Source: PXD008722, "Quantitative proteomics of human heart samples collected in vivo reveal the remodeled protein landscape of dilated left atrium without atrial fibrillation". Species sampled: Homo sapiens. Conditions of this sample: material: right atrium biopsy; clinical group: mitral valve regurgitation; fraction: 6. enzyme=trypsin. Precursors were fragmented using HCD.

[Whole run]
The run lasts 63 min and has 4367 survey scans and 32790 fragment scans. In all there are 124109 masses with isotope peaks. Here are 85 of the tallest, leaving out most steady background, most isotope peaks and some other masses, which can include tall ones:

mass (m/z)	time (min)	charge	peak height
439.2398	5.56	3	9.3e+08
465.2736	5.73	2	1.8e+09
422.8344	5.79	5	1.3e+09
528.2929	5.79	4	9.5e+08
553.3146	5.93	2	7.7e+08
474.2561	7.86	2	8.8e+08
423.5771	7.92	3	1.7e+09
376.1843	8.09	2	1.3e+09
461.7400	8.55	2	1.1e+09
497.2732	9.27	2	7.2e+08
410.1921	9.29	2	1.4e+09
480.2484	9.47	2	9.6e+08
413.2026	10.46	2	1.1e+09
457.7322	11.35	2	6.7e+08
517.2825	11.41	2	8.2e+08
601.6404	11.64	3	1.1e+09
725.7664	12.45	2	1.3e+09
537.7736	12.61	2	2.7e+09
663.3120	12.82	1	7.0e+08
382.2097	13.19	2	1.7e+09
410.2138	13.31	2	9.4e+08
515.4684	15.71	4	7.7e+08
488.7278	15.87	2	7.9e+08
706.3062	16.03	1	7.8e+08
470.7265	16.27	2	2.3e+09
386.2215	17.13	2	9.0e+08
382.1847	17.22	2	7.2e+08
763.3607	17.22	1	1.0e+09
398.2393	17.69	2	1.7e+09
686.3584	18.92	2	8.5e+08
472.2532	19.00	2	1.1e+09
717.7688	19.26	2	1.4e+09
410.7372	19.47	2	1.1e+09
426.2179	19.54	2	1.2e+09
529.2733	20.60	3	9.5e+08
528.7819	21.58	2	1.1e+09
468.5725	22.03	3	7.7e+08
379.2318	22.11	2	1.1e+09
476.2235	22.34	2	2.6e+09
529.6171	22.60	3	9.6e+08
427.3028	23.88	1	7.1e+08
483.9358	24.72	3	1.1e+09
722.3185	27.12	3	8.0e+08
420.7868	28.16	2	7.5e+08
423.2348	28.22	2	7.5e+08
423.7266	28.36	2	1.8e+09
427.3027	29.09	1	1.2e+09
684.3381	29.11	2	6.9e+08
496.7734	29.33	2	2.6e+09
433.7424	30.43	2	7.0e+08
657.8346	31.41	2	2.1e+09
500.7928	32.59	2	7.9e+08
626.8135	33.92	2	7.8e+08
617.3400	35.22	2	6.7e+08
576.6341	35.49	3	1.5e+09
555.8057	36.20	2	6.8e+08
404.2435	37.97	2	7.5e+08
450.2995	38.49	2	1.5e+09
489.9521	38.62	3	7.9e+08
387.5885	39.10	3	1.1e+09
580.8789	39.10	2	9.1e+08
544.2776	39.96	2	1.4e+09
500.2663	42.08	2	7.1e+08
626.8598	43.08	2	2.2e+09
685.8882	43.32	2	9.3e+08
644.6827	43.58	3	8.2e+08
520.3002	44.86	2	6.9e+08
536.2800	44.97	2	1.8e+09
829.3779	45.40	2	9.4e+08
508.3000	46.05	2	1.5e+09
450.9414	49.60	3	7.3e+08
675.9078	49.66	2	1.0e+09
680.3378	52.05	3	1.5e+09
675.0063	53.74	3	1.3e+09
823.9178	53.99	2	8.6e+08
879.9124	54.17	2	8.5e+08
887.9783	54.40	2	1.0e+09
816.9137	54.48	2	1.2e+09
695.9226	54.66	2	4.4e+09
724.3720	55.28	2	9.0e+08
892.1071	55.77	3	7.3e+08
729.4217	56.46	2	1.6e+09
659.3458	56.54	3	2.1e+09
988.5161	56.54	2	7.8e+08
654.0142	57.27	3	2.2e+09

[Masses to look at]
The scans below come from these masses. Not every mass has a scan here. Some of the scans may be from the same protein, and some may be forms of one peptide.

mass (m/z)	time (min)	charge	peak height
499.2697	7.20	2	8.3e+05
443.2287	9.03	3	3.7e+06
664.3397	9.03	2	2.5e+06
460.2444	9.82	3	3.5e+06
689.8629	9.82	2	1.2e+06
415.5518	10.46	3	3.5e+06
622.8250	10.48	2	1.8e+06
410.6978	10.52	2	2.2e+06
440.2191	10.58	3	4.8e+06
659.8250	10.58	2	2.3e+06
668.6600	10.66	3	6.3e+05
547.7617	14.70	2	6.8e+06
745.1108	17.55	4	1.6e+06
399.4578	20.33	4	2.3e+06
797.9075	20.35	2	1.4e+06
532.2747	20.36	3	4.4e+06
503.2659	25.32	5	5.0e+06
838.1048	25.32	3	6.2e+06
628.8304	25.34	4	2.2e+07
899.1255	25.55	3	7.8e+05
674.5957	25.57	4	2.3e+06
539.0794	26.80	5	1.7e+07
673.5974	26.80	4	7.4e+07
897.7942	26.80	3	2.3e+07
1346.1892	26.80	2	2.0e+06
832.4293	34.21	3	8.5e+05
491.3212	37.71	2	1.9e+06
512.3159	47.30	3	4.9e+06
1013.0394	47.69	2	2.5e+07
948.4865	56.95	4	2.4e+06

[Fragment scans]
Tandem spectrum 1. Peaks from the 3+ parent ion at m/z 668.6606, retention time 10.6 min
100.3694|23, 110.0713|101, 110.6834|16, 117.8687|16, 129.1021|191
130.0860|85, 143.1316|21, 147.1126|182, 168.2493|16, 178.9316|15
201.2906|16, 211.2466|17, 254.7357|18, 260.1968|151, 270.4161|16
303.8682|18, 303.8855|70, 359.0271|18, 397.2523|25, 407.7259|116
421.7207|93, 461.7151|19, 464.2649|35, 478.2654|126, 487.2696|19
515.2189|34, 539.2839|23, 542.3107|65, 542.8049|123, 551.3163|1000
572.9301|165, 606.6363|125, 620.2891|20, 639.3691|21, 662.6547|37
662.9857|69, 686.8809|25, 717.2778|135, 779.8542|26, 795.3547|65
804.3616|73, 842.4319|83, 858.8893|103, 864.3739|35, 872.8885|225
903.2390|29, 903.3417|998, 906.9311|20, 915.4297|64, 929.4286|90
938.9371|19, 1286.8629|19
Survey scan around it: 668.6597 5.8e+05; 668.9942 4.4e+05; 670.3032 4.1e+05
Peaks accounted for: nothing assigned
Best hit: unknown

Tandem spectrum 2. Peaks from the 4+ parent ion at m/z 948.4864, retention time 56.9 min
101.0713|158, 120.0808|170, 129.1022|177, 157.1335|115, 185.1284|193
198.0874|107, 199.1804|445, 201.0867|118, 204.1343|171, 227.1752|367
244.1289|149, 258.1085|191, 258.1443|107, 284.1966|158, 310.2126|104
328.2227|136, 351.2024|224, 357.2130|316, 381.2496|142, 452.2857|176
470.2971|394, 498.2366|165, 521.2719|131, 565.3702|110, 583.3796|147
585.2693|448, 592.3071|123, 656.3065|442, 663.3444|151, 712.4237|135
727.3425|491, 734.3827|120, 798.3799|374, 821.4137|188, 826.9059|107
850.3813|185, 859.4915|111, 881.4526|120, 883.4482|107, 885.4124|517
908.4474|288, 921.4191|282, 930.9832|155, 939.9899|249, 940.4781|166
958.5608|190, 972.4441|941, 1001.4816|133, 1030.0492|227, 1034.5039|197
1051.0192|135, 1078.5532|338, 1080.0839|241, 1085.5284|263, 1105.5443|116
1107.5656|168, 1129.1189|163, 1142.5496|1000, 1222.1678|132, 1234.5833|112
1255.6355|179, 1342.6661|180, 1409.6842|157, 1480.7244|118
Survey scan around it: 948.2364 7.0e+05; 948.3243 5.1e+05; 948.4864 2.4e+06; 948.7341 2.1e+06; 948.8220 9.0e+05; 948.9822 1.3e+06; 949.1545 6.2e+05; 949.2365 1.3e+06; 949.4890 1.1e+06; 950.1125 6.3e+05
Peaks accounted for: y2 (204.1343), y3 (351.2024), y4 (498.2366), y5 (585.2693), y6 (656.3065), y7 (727.3425), y8 (798.3799), y9 (885.4124), y10 (972.4441), y11 (1085.5284), y12 (1142.5496), y13 (1255.6355), y14 (1342.6661), b2 (227.1752), b3 (328.2227), b5 (470.2971), b6 (583.3796), b7 (712.4237), b8 (859.4915), b9 (958.5608), b18++ (939.9899), y1-H2O (129.1022), y5-CH4SO (521.2719), y6-CH4SO (592.3071), y7-CH4SO (663.3444), y8-CH4SO (734.3827), y9-CH4SO (821.4137), y10-CH4SO (908.4474), y12-CH4SO (1078.5532), b3-H2O (310.2126), b4-H2O (381.2496), b5-H2O (452.2857), b6-H2O (565.3702), b18-H2O++ (930.9832), a2 (199.1804), int(AL-CO) (157.1335), int(AL) (185.1284), int(AE) (201.0867), int(TAA) (244.1289), int(AEG) (258.1085), int(SLG) (258.1443), int(LGL) (284.1966), int(LTAA) (357.2130), imm. Q (101.0713), imm. F (120.0808)
Best hit: ILTAALEFVPAHGWTAEAIAEGAQSLGLSSAAASM[+15.9949]FGK selected as M+1 [secure]
From: Ubiquinone biosynthesis protein COQ9, mitochondrial (COQ9, O75208)

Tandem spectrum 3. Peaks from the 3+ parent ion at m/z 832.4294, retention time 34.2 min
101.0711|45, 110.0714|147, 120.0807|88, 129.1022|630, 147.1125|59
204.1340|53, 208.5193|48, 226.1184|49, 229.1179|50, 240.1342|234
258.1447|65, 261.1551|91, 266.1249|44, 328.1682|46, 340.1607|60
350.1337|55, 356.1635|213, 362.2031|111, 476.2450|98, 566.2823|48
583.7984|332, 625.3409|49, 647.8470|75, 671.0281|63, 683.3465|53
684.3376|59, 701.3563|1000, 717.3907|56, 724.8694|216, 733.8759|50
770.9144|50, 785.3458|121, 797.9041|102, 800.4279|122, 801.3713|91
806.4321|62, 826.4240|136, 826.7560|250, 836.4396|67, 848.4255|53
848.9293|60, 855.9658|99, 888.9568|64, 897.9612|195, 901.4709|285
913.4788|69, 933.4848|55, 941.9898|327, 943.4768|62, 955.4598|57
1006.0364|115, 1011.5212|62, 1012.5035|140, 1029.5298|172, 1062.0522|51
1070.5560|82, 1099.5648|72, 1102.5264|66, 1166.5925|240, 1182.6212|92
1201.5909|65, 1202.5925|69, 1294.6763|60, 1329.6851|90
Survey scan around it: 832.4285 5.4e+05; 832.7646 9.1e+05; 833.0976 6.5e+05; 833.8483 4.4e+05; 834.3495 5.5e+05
Peaks accounted for: y1 (147.1125), y2 (204.1340), y3 (261.1551), y4 (362.2031), y5 (476.2450), y7 (701.3563), y8 (800.4279), y9 (901.4709), y10 (1029.5298), y11 (1166.5925), y11++ (583.7984), y12 (1294.6763), y12++ (647.8470), y14++ (770.9144), y15++ (806.4321), y16++ (855.9658), y17++ (913.4788), y18++ (941.9898), y19++ (1006.0364), y20++ (1070.5560), b3 (356.1635), b7 (785.3458), b9 (955.4598), b10 (1102.5264), b11 (1201.5909), b12 (1329.6851), b13++ (733.8759), b14++ (797.9041), b15++ (848.4255), b16++ (897.9612), y1-H2O (129.1022), y7-H2O (683.3465), y10-H2O (1011.5212), y10-NH3 (1012.5035), y18-NH3++ (933.4848), y20-NH3++ (1062.0522), b13-H2O++ (724.8694), b16-H2O++ (888.9568), a3 (328.1682), p-H2O+++ (826.4240), p-NH3+++ (826.7560), int(PQ) (226.1184), int(VE) (229.1179), int(EK-H2O) (240.1342), int(EK) (258.1447), int(HQ) (266.1249), int(PQN) (340.1607), imm. Q (101.0711), imm. H (110.0714), imm. F (120.0807), b15++ M+1 (848.9293), b11 M+1 (1202.5925)
Best hit: C[+39.9949]LVEKGDVAFVKHQTVPQNTGGK [favoured]
From: Serotransferrin (TF, P02787), if the peptide is right

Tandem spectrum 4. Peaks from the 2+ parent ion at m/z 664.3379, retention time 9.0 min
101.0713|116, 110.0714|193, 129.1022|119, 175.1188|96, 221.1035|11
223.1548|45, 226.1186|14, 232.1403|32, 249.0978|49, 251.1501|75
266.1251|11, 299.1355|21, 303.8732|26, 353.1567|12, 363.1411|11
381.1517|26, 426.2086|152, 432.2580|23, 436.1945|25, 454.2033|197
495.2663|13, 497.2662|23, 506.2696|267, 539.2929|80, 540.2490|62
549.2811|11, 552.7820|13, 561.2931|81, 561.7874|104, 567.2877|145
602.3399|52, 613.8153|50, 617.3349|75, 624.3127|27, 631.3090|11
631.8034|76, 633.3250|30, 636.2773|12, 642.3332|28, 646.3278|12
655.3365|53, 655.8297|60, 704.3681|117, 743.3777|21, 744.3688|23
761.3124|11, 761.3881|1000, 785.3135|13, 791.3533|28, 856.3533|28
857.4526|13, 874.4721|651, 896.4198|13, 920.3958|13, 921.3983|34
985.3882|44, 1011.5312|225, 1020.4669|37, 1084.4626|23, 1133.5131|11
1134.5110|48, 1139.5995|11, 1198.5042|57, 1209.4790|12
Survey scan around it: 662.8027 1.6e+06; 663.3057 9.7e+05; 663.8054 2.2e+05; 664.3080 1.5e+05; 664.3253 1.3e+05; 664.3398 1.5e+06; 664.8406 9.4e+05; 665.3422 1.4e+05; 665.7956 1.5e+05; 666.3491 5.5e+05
Peaks accounted for: y1 (175.1188), y4 (432.2580), y6 (617.3349), y7 (704.3681), y8 (761.3881), y9 (874.4721), y10 (1011.5312), y10++ (506.2696), y11 (1139.5995), y12++ (613.8153), b4 (454.2033), b5 (567.2877), b6 (624.3127), b9 (896.4198), y8-H2O (743.3777), y8-NH3 (744.3688), y9-NH3 (857.4526), y10-H2O++ (497.2662), y11-H2O++ (561.2931), y11-NH3++ (561.7874), b3-H2O (299.1355), b4-H2O (436.1945), b5-H2O (549.2811), a4 (426.2086), a5 (539.2929), p-H2O++ (655.3365), p-NH3++ (655.8297), int(HL-CO) (223.1548), int(HL) (251.1501), int(QH) (266.1251), int(SQH) (353.1567), imm. Q (101.0713), imm. H (110.0714)
Best hit: TSQHLGSGQSAVR [secure]
From: Protein TANC1 (TANC1, Q9C0D5)

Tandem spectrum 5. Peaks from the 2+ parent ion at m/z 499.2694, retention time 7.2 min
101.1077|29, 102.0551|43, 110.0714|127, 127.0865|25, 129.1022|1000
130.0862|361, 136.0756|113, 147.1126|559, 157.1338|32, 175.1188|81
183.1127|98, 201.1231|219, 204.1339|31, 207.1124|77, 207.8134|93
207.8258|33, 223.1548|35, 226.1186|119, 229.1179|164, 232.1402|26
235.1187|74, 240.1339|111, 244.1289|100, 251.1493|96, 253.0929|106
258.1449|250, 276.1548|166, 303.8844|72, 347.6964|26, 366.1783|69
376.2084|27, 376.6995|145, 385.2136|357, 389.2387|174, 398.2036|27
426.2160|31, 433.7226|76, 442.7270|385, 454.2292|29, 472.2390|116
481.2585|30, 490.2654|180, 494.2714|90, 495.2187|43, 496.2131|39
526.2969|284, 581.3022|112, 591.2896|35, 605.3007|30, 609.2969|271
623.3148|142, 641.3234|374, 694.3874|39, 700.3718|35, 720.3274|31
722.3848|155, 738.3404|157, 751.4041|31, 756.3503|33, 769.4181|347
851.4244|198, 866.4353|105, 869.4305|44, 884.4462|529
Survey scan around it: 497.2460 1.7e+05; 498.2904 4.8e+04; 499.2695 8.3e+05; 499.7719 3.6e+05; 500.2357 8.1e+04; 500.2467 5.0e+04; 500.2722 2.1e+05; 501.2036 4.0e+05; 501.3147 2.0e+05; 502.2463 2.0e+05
Peaks accounted for: y1 (147.1126), y2 (276.1548), y3 (389.2387), y4 (526.2969), y5 (641.3234), y6 (769.4181), y6++ (385.2136), y7 (884.4462), y7++ (442.7270), b2 (229.1179), b4 (472.2390), b5 (609.2969), b6 (722.3848), b7 (851.4244), b7++ (426.2160), y1-H2O (129.1022), y1-NH3 (130.0862), y2-H2O (258.1449), y5-H2O (623.3148), y6-H2O (751.4041), y6-H2O++ (376.2084), y6-NH3++ (376.6995), y7-H2O (866.4353), y7-H2O++ (433.7226), b4-H2O (454.2292), b5-H2O (591.2896), a2 (201.1231), a5 (581.3022), a6 (694.3874), p-H2O++ (490.2654), int(HL-CO) (223.1548), int(DK) (244.1289), int(HL) (251.1493), int(DH) (253.0929), int(DHL) (366.1783), int(KDHL) (494.2714), int(DHLE) (495.2187), int(DKDH) (496.2131), imm. K (101.1077), imm. E (102.0551), imm. H (110.0714)
Best hit: LDKDHLEK [secure]
From: Tryptophan--tRNA ligase, mitochondrial (WARS2, Q9UGM6)

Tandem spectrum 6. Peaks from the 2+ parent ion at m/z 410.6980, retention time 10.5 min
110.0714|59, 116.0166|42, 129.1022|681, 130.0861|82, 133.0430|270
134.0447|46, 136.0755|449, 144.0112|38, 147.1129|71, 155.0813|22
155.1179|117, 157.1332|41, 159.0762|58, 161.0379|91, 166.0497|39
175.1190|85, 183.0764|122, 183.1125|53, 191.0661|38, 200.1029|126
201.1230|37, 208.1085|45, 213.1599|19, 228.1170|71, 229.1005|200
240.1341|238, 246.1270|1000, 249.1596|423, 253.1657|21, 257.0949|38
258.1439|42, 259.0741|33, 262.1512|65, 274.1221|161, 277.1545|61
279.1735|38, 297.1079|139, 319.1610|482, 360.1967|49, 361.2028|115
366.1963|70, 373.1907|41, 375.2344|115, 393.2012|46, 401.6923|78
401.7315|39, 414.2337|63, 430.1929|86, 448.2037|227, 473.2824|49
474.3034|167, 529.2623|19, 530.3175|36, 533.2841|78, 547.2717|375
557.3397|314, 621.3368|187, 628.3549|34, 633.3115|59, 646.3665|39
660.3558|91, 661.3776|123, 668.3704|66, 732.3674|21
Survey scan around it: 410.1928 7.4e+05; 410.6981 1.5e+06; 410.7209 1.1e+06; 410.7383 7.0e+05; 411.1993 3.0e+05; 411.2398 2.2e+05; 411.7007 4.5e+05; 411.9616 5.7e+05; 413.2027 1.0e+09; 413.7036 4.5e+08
Peaks accounted for: y1 (134.0447), y2 (191.0661), y3 (319.1610), y4 (448.2037), y5 (547.2717), y6 (660.3558), b2 (274.1221), b3 (373.1907), y4-H2O (430.1929), y5-H2O (529.2623), a1 (133.0430), a2 (246.1270), p-H2O++ (401.6923), int(VEKG) (414.2337)
Best hit: C[+57.0215]LVEKGD [secure]
From: Serotransferrin (TF, P02787)

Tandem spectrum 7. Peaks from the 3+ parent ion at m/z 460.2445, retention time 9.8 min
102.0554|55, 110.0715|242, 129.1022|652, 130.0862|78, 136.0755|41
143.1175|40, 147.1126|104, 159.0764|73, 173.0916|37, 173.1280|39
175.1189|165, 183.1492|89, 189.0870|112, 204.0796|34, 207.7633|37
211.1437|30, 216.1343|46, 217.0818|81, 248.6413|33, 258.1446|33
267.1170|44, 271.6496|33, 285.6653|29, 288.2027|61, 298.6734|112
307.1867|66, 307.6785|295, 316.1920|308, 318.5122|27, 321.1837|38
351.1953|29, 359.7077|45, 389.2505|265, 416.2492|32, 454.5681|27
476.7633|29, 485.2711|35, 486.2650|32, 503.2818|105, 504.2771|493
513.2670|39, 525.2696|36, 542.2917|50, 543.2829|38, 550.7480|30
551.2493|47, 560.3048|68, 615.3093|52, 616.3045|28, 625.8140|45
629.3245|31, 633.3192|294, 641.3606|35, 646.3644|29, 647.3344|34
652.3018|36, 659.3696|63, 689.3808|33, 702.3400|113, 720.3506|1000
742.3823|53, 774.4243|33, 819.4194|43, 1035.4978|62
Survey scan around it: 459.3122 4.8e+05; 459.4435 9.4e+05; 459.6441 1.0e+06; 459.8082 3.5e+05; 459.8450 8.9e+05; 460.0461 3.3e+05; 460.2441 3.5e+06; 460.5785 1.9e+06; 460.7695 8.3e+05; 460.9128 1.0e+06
Peaks accounted for: y1 (175.1189), y2 (288.2027), y3 (389.2505), y4 (504.2771), y5 (633.3192), y6 (720.3506), y7 (819.4194), y9 (1035.4978), y11++ (625.8140), b2 (216.1343), b5 (560.3048), b6 (659.3696), y4-H2O (486.2650), y5-H2O (615.3093), y6-H2O (702.3400), b5-H2O (542.2917), b5-H2O++ (271.6496), b6-H2O (641.3606), b6-H2O++ (321.1837), p-NH3+++ (454.5681), int(DT-CO) (189.0870), int(DT) (217.0818), imm. E (102.0554)
Best hit: KSKDTVSEDTIR [secure]
From: Ribosome-recycling factor, mitochondrial (MRRF, Q96E11)

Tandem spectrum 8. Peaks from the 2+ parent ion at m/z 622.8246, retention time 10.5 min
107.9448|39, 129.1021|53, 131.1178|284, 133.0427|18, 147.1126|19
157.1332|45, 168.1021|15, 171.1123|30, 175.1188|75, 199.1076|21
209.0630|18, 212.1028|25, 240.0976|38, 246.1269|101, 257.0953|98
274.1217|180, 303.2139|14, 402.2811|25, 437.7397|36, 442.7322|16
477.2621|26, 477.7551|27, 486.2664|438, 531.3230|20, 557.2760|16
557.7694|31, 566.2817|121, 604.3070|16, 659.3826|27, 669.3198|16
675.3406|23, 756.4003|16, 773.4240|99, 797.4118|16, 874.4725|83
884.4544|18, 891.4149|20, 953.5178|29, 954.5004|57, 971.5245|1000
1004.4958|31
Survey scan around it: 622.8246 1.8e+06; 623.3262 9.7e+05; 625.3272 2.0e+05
Peaks accounted for: y1 (175.1188), y2 (303.2139), y3 (402.2811), y4 (531.3230), y5 (659.3826), y6 (773.4240), y7 (874.4725), y7++ (437.7397), y8 (971.5245), y8++ (486.2664), y9++ (566.2817), b2 (274.1217), y6-NH3 (756.4003), y8-H2O (953.5178), y8-NH3 (954.5004), y8-H2O++ (477.2621), y8-NH3++ (477.7551), y9-H2O++ (557.2760), y9-NH3++ (557.7694), a2 (246.1269), int(PT-CO) (171.1123), int(PT) (199.1076), int(PTNQEV) (669.3198), imm. C(cam) (133.0427)
Best hit: LC[+57.0215]PTNQEVKR [secure]
From: Protein TANC1 (TANC1, Q9C0D5)

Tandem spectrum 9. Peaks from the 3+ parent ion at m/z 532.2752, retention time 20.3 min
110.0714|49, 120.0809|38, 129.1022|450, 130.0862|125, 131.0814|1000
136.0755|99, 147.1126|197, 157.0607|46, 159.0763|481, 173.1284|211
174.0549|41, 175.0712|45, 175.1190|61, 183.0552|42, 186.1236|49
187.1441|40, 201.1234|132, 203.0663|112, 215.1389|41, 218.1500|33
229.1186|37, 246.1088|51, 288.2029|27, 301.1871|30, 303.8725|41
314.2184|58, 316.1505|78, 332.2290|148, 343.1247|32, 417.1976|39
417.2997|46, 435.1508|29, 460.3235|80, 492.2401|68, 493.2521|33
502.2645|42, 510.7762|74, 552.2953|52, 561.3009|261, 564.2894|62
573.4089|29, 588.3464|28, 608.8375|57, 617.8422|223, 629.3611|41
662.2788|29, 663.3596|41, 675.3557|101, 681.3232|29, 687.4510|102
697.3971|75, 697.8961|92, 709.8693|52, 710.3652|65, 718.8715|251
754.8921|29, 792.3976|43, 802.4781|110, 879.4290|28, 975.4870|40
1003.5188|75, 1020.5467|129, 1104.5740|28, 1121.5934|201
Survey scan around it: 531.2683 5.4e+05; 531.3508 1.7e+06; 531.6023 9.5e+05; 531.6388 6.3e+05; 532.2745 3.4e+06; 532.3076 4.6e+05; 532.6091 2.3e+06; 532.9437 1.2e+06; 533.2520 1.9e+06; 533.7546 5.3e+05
Peaks accounted for: y1 (147.1126), y3 (332.2290), y4 (460.3235), y5 (573.4089), y6 (687.4510), y7 (802.4781), y8 (1020.5467), y8++ (510.7762), y9 (1121.5934), y9++ (561.3009), y10++ (617.8422), y11++ (675.3557), y12++ (718.8715), b2 (159.0763), b3 (246.1088), y1-H2O (129.1022), y1-NH3 (130.0862), y3-H2O (314.2184), y8-NH3 (1003.5188), y8-NH3++ (502.2645), y9-NH3 (1104.5740), y9-H2O++ (552.2953), y10-H2O++ (608.8375), y12-H2O++ (709.8693), y12-NH3++ (710.3652), b4-H2O (343.1247), a2 (131.0814), int(SD-CO) (175.0712), int(KG) (186.1236), int(LT-CO) (187.1441), int(DL-CO) (201.1234), int(SD) (203.0663), int(LT) (215.1389), int(DL) (229.1186), int(SDL) (316.1505), int(SDLT) (417.1976), int(TW[+31.9898]D) (435.1508)
Best hit: SASDLTW[+31.9898]DNLKGKK [probable]
From: Serotransferrin (TF, P02787)

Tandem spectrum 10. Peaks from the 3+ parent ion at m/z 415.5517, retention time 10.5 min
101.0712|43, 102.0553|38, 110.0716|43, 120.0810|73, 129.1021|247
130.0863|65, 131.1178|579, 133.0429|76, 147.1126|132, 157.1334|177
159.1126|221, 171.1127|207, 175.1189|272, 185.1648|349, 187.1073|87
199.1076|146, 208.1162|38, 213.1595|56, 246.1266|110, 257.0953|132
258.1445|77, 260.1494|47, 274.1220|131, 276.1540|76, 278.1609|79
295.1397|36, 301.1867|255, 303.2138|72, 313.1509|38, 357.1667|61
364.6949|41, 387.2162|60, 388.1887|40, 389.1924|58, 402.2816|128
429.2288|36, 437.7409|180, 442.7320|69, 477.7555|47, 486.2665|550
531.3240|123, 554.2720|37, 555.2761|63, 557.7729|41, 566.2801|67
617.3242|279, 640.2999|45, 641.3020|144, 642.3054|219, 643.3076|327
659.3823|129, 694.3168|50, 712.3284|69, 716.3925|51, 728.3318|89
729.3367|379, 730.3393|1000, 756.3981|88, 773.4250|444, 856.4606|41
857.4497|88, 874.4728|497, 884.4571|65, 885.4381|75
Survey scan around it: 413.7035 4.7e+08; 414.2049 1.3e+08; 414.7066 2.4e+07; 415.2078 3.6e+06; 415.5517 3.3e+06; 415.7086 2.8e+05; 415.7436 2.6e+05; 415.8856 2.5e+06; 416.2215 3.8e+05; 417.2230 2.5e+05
The same neutral mass as scan 8, in a different charge state and at about the same time. Recurring here: scan 8's y3, y4, y5, y6, y7, y7++, y8++ and y9++.
Peaks accounted for: y1 (175.1189), y2 (303.2138), y3 (402.2816), y4 (531.3240), y5 (659.3823), y6 (773.4250), y6++ (387.2162), y7 (874.4728), y7++ (437.7409), y8++ (486.2665), y9++ (566.2801), b2 (274.1220), y6-NH3 (756.3981), y7-H2O (856.4606), y7-NH3 (857.4497), y7-NH3++ (429.2288), y8-NH3++ (477.7555), y9-NH3++ (557.7729), a2 (246.1266), int(PTN-H2O) (295.1397), int(PTN) (313.1509), imm. Q (101.0712), imm. E (102.0553), imm. C(cam) (133.0429)
Best hit: LC[+57.0215]PTNQEVKR [secure]
From: Protein TANC1 (TANC1, Q9C0D5)

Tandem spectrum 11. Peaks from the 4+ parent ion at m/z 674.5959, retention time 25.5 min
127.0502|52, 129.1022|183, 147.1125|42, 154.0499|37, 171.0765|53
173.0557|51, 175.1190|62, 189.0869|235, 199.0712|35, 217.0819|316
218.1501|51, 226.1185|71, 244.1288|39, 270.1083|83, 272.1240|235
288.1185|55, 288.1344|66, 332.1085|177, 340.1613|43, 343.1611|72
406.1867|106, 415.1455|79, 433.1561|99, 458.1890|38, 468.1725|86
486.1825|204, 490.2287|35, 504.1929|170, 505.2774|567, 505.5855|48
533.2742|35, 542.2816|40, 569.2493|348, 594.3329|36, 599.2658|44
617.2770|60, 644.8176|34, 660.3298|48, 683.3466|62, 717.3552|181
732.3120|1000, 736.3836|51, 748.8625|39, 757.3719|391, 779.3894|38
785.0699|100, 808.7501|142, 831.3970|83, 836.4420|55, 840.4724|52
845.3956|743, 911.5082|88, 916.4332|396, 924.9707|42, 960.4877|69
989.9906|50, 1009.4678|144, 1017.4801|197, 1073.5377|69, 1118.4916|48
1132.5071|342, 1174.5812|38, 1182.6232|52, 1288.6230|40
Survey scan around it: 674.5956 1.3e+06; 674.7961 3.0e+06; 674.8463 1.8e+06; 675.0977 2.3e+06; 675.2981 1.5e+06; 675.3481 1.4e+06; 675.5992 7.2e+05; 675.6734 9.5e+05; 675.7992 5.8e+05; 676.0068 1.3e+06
Peaks accounted for: y1 (147.1125), y2 (218.1501), y4 (505.2774), y6 (717.3552), y7 (831.3970), y10 (1073.5377), y11 (1174.5812), y12 (1288.6230), y12++ (644.8176), y14++ (757.3719), y21+++ (785.0699), y22+++ (808.7501), b2 (173.0557), b3 (272.1240), b4 (343.1611), b5 (490.2287), b10++ (542.2816), b11 (1182.6232), y1-H2O (129.1022), y14-NH3++ (748.8625), b8-H2O (836.4420), b10-H2O++ (533.2742), a3 (244.1288), int(PQN) (340.1613)
Best hit: GDVAFVKHQTVPQNTGGKNPDPW[+3.9949]AK [probable]
From: Serotransferrin (TF, P02787)

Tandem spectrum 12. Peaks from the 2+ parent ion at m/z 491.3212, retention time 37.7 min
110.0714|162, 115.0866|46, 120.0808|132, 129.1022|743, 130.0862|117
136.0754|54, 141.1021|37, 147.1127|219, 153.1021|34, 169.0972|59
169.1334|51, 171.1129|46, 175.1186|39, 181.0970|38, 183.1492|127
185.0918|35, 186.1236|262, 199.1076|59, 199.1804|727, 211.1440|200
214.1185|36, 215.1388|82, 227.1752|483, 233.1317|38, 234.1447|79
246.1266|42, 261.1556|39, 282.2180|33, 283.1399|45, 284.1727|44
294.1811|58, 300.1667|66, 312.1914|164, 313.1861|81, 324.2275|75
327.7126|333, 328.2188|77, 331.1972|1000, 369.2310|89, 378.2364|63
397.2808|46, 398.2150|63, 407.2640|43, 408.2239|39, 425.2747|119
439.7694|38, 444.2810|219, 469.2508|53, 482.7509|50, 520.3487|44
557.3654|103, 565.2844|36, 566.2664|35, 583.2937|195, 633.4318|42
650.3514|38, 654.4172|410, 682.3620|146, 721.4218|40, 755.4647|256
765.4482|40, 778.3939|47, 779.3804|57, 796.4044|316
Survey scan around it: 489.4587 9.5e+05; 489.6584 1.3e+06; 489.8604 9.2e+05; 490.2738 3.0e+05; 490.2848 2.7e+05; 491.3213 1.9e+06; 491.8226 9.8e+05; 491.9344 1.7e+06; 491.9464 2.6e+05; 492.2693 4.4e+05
Peaks accounted for: y1 (147.1127), y2 (234.1447), y3 (331.1972), y4 (444.2810), y5 (557.3654), y6 (654.4172), y6++ (327.7126), y7 (755.4647), y7++ (378.2364), b2 (227.1752), b3 (328.2188), b4 (425.2747), y1-H2O (129.1022), y1-NH3 (130.0862), y3-H2O (313.1861), y7-H2O++ (369.2310), b4-H2O (407.2640), b5-H2O (520.3487), b6-H2O (633.4318), a2 (199.1804), a4 (397.2808), int(TP-CO) (171.1129), int(TP-H2O) (181.0970), int(PI-CO) (183.1492), int(PS) (185.0918), int(TP) (199.1076), int(PI) (211.1440), int(LT) (215.1388), int(LTP-H2O) (294.1811), int(LTP) (312.1914), int(PII) (324.2275)
Best hit: LLTPIIPSK [secure]
From: Cardiac-enriched FHL2-interacting protein (CEFIP, Q711Q0)

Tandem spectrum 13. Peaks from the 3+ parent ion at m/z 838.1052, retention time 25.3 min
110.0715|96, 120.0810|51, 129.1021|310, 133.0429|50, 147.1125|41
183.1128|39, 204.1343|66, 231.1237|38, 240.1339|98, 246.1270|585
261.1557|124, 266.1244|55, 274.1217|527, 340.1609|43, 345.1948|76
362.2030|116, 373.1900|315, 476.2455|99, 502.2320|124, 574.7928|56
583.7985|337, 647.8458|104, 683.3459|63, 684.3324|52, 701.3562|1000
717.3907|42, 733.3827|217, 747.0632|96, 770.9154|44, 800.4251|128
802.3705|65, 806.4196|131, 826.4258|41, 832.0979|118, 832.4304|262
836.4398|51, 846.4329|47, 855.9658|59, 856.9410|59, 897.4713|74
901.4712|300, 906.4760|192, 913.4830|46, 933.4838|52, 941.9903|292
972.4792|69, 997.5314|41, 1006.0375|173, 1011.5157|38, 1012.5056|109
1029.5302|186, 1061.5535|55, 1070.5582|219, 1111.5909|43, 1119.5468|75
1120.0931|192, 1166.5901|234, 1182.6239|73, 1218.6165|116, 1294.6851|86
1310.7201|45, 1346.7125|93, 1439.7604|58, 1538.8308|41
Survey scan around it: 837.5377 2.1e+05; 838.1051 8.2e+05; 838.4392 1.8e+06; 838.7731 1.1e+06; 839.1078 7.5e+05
Peaks accounted for: y1 (147.1125), y2 (204.1343), y3 (261.1557), y4 (362.2030), y5 (476.2455), y7 (701.3562), y8 (800.4251), y9 (901.4712), y10 (1029.5302), y11 (1166.5901), y11++ (583.7985), y12 (1294.6851), y12++ (647.8458), y14++ (770.9154), y16++ (855.9658), y17++ (913.4830), y18++ (941.9903), y19++ (1006.0375), y20++ (1070.5582), y21++ (1120.0931), y21+++ (747.0632), b2 (274.1217), b3 (373.1900), b4 (502.2320), b7 (802.3705), b9 (972.4792), b10 (1119.5468), b11 (1218.6165), b12 (1346.7125), b14++ (806.4196), b15++ (856.9410), b16++ (906.4760), y1-H2O (129.1021), y7-H2O (683.3459), y7-NH3 (684.3324), y10-H2O (1011.5157), y10-NH3 (1012.5056), y11-H2O++ (574.7928), y18-NH3++ (933.4838), y19-NH3++ (997.5314), y20-H2O++ (1061.5535), b13-H2O++ (733.3827), b16-H2O++ (897.4713), a1 (133.0429), a2 (246.1270), a3 (345.1948), p-H2O+++ (832.0979), p-NH3+++ (832.4304), int(HQ) (266.1244), int(PQN) (340.1609), imm. H (110.0715), imm. F (120.0810)
Best hit: C[+57.0215]LVEKGDVAFVKHQTVPQNTGGK [secure]
From: Serotransferrin (TF, P02787)

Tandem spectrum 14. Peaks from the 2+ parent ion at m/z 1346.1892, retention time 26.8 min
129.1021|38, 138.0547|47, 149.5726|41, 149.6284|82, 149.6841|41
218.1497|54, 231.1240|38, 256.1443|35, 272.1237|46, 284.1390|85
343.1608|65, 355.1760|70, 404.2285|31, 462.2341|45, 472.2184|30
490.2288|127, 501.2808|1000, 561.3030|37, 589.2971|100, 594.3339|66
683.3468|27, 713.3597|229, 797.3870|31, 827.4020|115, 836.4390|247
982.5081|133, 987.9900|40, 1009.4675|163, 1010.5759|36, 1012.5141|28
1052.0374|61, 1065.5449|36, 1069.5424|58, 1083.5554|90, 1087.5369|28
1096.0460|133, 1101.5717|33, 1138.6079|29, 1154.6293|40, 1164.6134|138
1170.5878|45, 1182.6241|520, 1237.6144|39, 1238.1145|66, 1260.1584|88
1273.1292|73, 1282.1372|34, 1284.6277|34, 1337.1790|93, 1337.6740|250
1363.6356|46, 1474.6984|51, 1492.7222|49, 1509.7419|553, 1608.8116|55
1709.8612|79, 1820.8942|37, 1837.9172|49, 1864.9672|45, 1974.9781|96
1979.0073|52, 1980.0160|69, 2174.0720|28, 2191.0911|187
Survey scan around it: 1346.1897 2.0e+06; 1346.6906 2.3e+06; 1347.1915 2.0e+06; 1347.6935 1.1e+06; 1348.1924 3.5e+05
Relative to scan 11, the neutral mass is about 3.99 Da lighter. Shared peaks include that scan's b3, b4, b5, b11 and y2. Moved by the same mass: that scan's y4 to 501.2808, y6 to 713.3597, y7 to 827.4020, y10 to 1069.5424, y11 to 1170.5878.
Peaks accounted for: y2 (218.1497), y3 (404.2285), y4 (501.2808), y6 (713.3597), y7 (827.4020), y9 (1012.5141), y10 (1069.5424), y11 (1170.5878), y12 (1284.6277), y14 (1509.7419), y15 (1608.8116), y16 (1709.8612), y17 (1837.9172), y18 (1974.9781), y18++ (987.9900), y19++ (1052.0374), y20++ (1101.5717), y23++ (1260.1584), b3 (272.1237), b4 (343.1608), b5 (490.2288), b6 (589.2971), b9 (982.5081), b10 (1083.5554), b11 (1182.6241), b18 (1864.9672), b19 (1979.0073), b21 (2191.0911), b21++ (1096.0460), b23++ (1237.6144), b24++ (1273.1292), y1-H2O (129.1021), y14-NH3 (1492.7222), y17-NH3 (1820.8942), b5-H2O (472.2184), b8-H2O (836.4390), b10-H2O (1065.5449), b11-H2O (1164.6134), b21-NH3 (2174.0720), b21-NH3++ (1087.5369), a5 (462.2341), a6 (561.3030), a11 (1154.6293), p-H2O++ (1337.1790), p-NH3++ (1337.6740), int(PW-CO) (256.1443), int(PW) (284.1390), int(PWA) (355.1760), b23++ M+1 (1238.1145), b19 M+1 (1980.0160)
Best hit: GDVAFVKHQTVPQNTGGKNPDPWAK [secure]
From: Serotransferrin (TF, P02787)

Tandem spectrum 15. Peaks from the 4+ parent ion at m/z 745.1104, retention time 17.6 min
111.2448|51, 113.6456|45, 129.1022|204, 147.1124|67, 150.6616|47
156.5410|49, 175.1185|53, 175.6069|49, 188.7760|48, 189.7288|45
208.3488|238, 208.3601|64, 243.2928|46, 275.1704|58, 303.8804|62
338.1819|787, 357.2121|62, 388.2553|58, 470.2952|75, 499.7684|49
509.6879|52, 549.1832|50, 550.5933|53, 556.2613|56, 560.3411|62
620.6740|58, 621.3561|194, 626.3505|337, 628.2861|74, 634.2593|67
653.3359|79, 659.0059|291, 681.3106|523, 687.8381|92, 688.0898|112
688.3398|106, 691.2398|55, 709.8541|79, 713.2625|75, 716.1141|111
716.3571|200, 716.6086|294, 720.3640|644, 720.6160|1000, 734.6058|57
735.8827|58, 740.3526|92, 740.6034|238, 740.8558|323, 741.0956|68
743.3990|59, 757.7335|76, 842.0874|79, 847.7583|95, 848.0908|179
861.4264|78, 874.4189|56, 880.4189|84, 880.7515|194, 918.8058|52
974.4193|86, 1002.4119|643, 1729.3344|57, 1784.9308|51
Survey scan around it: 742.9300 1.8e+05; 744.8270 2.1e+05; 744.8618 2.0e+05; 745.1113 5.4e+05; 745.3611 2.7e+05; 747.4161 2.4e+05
Peaks accounted for: nothing assigned
Best hit: no confident match

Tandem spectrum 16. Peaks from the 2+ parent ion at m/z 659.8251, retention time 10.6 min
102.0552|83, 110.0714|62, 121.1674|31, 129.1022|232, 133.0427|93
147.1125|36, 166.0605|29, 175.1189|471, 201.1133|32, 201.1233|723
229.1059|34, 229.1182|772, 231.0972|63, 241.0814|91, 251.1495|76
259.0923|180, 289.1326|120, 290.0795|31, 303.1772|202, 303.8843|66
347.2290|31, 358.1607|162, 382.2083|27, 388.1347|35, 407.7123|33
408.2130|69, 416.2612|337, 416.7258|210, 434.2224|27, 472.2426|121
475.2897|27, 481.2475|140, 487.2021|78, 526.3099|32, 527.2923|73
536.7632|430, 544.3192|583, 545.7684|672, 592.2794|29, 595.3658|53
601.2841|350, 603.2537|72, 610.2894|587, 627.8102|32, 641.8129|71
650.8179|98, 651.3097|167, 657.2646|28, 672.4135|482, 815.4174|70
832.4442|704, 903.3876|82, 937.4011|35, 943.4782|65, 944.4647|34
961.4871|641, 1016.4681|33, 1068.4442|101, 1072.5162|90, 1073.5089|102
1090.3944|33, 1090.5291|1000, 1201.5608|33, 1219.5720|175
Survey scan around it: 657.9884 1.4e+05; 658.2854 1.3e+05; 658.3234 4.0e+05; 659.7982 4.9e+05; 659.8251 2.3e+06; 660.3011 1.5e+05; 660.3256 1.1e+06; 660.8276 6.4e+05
Peaks accounted for: y1 (175.1189), y2 (303.1772), y3 (416.2612), y4 (544.3192), y5 (672.4135), y6 (832.4442), y6++ (416.7258), y7 (961.4871), y7++ (481.2475), y8 (1090.5291), y8++ (545.7684), y9 (1219.5720), y9++ (610.2894), b2 (229.1182), b3 (358.1607), b4 (487.2021), b7 (903.3876), b8 (1016.4681), y4-H2O (526.3099), y4-NH3 (527.2923), y6-NH3 (815.4174), y6-NH3++ (408.2130), y7-H2O (943.4782), y7-NH3 (944.4647), y7-H2O++ (472.2426), y8-H2O (1072.5162), y8-NH3 (1073.5089), y8-H2O++ (536.7632), y9-H2O (1201.5608), y9-H2O++ (601.2841), a2 (201.1233), p-H2O++ (650.8179), p-NH3++ (651.3097), int(EE-CO) (231.0972), int(EE-H2O) (241.0814), int(EE) (259.0923), int(C[+57.0215]K) (289.1326), int(EC[+57.0215]) (290.0795), int(EEE) (388.1347), imm. E (102.0552), imm. C(cam) (133.0427)
Best hit: VEEEC[+57.0215]KQLQR [secure]
From: Protein TANC1 (TANC1, Q9C0D5)

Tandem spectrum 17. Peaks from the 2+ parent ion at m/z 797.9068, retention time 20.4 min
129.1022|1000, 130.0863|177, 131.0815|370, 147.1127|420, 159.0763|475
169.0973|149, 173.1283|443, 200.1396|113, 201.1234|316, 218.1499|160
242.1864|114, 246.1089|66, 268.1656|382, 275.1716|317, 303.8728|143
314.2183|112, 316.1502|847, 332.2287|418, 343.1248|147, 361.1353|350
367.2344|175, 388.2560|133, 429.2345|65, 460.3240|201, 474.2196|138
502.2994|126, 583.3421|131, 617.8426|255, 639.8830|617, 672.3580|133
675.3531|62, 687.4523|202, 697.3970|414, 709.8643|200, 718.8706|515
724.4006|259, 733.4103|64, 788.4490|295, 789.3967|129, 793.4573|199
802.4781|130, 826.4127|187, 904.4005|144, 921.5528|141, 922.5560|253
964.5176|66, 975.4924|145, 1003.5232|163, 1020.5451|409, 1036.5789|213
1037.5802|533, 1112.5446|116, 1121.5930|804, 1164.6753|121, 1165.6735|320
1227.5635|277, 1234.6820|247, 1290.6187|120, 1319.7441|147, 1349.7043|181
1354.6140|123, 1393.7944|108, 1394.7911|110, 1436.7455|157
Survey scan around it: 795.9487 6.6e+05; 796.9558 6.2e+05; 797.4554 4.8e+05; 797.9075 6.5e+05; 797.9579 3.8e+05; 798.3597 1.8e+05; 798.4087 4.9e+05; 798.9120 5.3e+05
Same neutral mass as scan 9, in a different charge state and at about the same time. The peaks in common include that scan's y4, y6, y7, y8, y9, y10++, y11++ and y12++.
Peaks accounted for: y1 (147.1127), y3 (332.2287), y4 (460.3240), y6 (687.4523), y7 (802.4781), y8 (1020.5451), y9 (1121.5930), y10 (1234.6820), y10++ (617.8426), y11 (1349.7043), y11++ (675.3531), y12 (1436.7455), y12++ (718.8706), b2 (159.0763), b3 (246.1089), b4 (361.1353), b5 (474.2196), y1-H2O (129.1022), y1-NH3 (130.0863), y3-H2O (314.2183), y8-NH3 (1003.5232), y12-H2O++ (709.8643), b4-H2O (343.1248), a2 (131.0815), p-NH3++ (789.3967), int(SDL) (316.1502)
Best hit: SASDLTW[+31.9898]DNLKGKK [probable]
From: Serotransferrin (TF, P02787)

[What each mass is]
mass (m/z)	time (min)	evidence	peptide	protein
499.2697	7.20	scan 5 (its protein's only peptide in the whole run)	LDKDHLEK	WARS2 (rests on one peptide)
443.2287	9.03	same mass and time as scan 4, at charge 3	TSQHLGSGQSAVR	TANC1
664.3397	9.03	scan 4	TSQHLGSGQSAVR	TANC1
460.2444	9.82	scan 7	KSKDTVSEDTIR	MRRF
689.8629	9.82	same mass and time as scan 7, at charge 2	KSKDTVSEDTIR	MRRF
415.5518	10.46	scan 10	LC[+57.0215]PTNQEVKR	TANC1
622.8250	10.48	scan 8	LC[+57.0215]PTNQEVKR	TANC1
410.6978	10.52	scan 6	C[+57.0215]LVEKGD	TF
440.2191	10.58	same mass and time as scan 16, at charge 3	VEEEC[+57.0215]KQLQR	TANC1
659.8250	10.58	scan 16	VEEEC[+57.0215]KQLQR	TANC1
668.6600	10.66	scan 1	not assigned	-
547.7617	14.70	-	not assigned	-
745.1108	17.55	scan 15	not assigned	-
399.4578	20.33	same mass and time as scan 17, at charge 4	SASDLTW[+31.9898]DNLKGKK	TF
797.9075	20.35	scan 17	SASDLTW[+31.9898]DNLKGKK	TF
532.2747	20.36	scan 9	SASDLTW[+31.9898]DNLKGKK	TF
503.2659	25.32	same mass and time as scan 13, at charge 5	C[+57.0215]LVEKGDVAFVKHQTVPQNTGGK	TF
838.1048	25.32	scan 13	C[+57.0215]LVEKGDVAFVKHQTVPQNTGGK	TF
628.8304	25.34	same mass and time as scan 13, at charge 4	C[+57.0215]LVEKGDVAFVKHQTVPQNTGGK	TF
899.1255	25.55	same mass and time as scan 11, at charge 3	GDVAFVKHQTVPQNTGGKNPDPW[+3.9949]AK	TF
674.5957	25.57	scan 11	GDVAFVKHQTVPQNTGGKNPDPW[+3.9949]AK	TF
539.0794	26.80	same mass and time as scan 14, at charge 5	GDVAFVKHQTVPQNTGGKNPDPWAK	TF
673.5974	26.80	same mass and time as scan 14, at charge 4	GDVAFVKHQTVPQNTGGKNPDPWAK	TF
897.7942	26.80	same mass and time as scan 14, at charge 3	GDVAFVKHQTVPQNTGGKNPDPWAK	TF
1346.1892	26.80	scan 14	GDVAFVKHQTVPQNTGGKNPDPWAK	TF
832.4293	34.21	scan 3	C[+39.9949]LVEKGDVAFVKHQTVPQNTGGK (uncertain)	TF, if the peptide is right
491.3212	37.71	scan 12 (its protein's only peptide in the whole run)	LLTPIIPSK	CEFIP (rests on one peptide)
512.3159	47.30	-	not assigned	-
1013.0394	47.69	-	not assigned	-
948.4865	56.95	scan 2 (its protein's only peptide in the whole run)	ILTAALEFVPAHGWTAEAIAEGAQSLGLSSAAASM[+15.9949]FGK selected as M+1	COQ9 (rests on one peptide)

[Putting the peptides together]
- Scans 4, 8, 10 and 16: 3 peptides of Protein TANC1 (TANC1, Q9C0D5). These scans cover residues 1399-1408, 1413-1422 and 1536-1548 of its 1861 residues.
- Scans 6, 9, 11, 13, 14 and 17: 4 peptides of Serotransferrin (TF, P02787). These scans cover residues 454-467 and 542-571 of its 698 residues. Scan 3 may belong here too.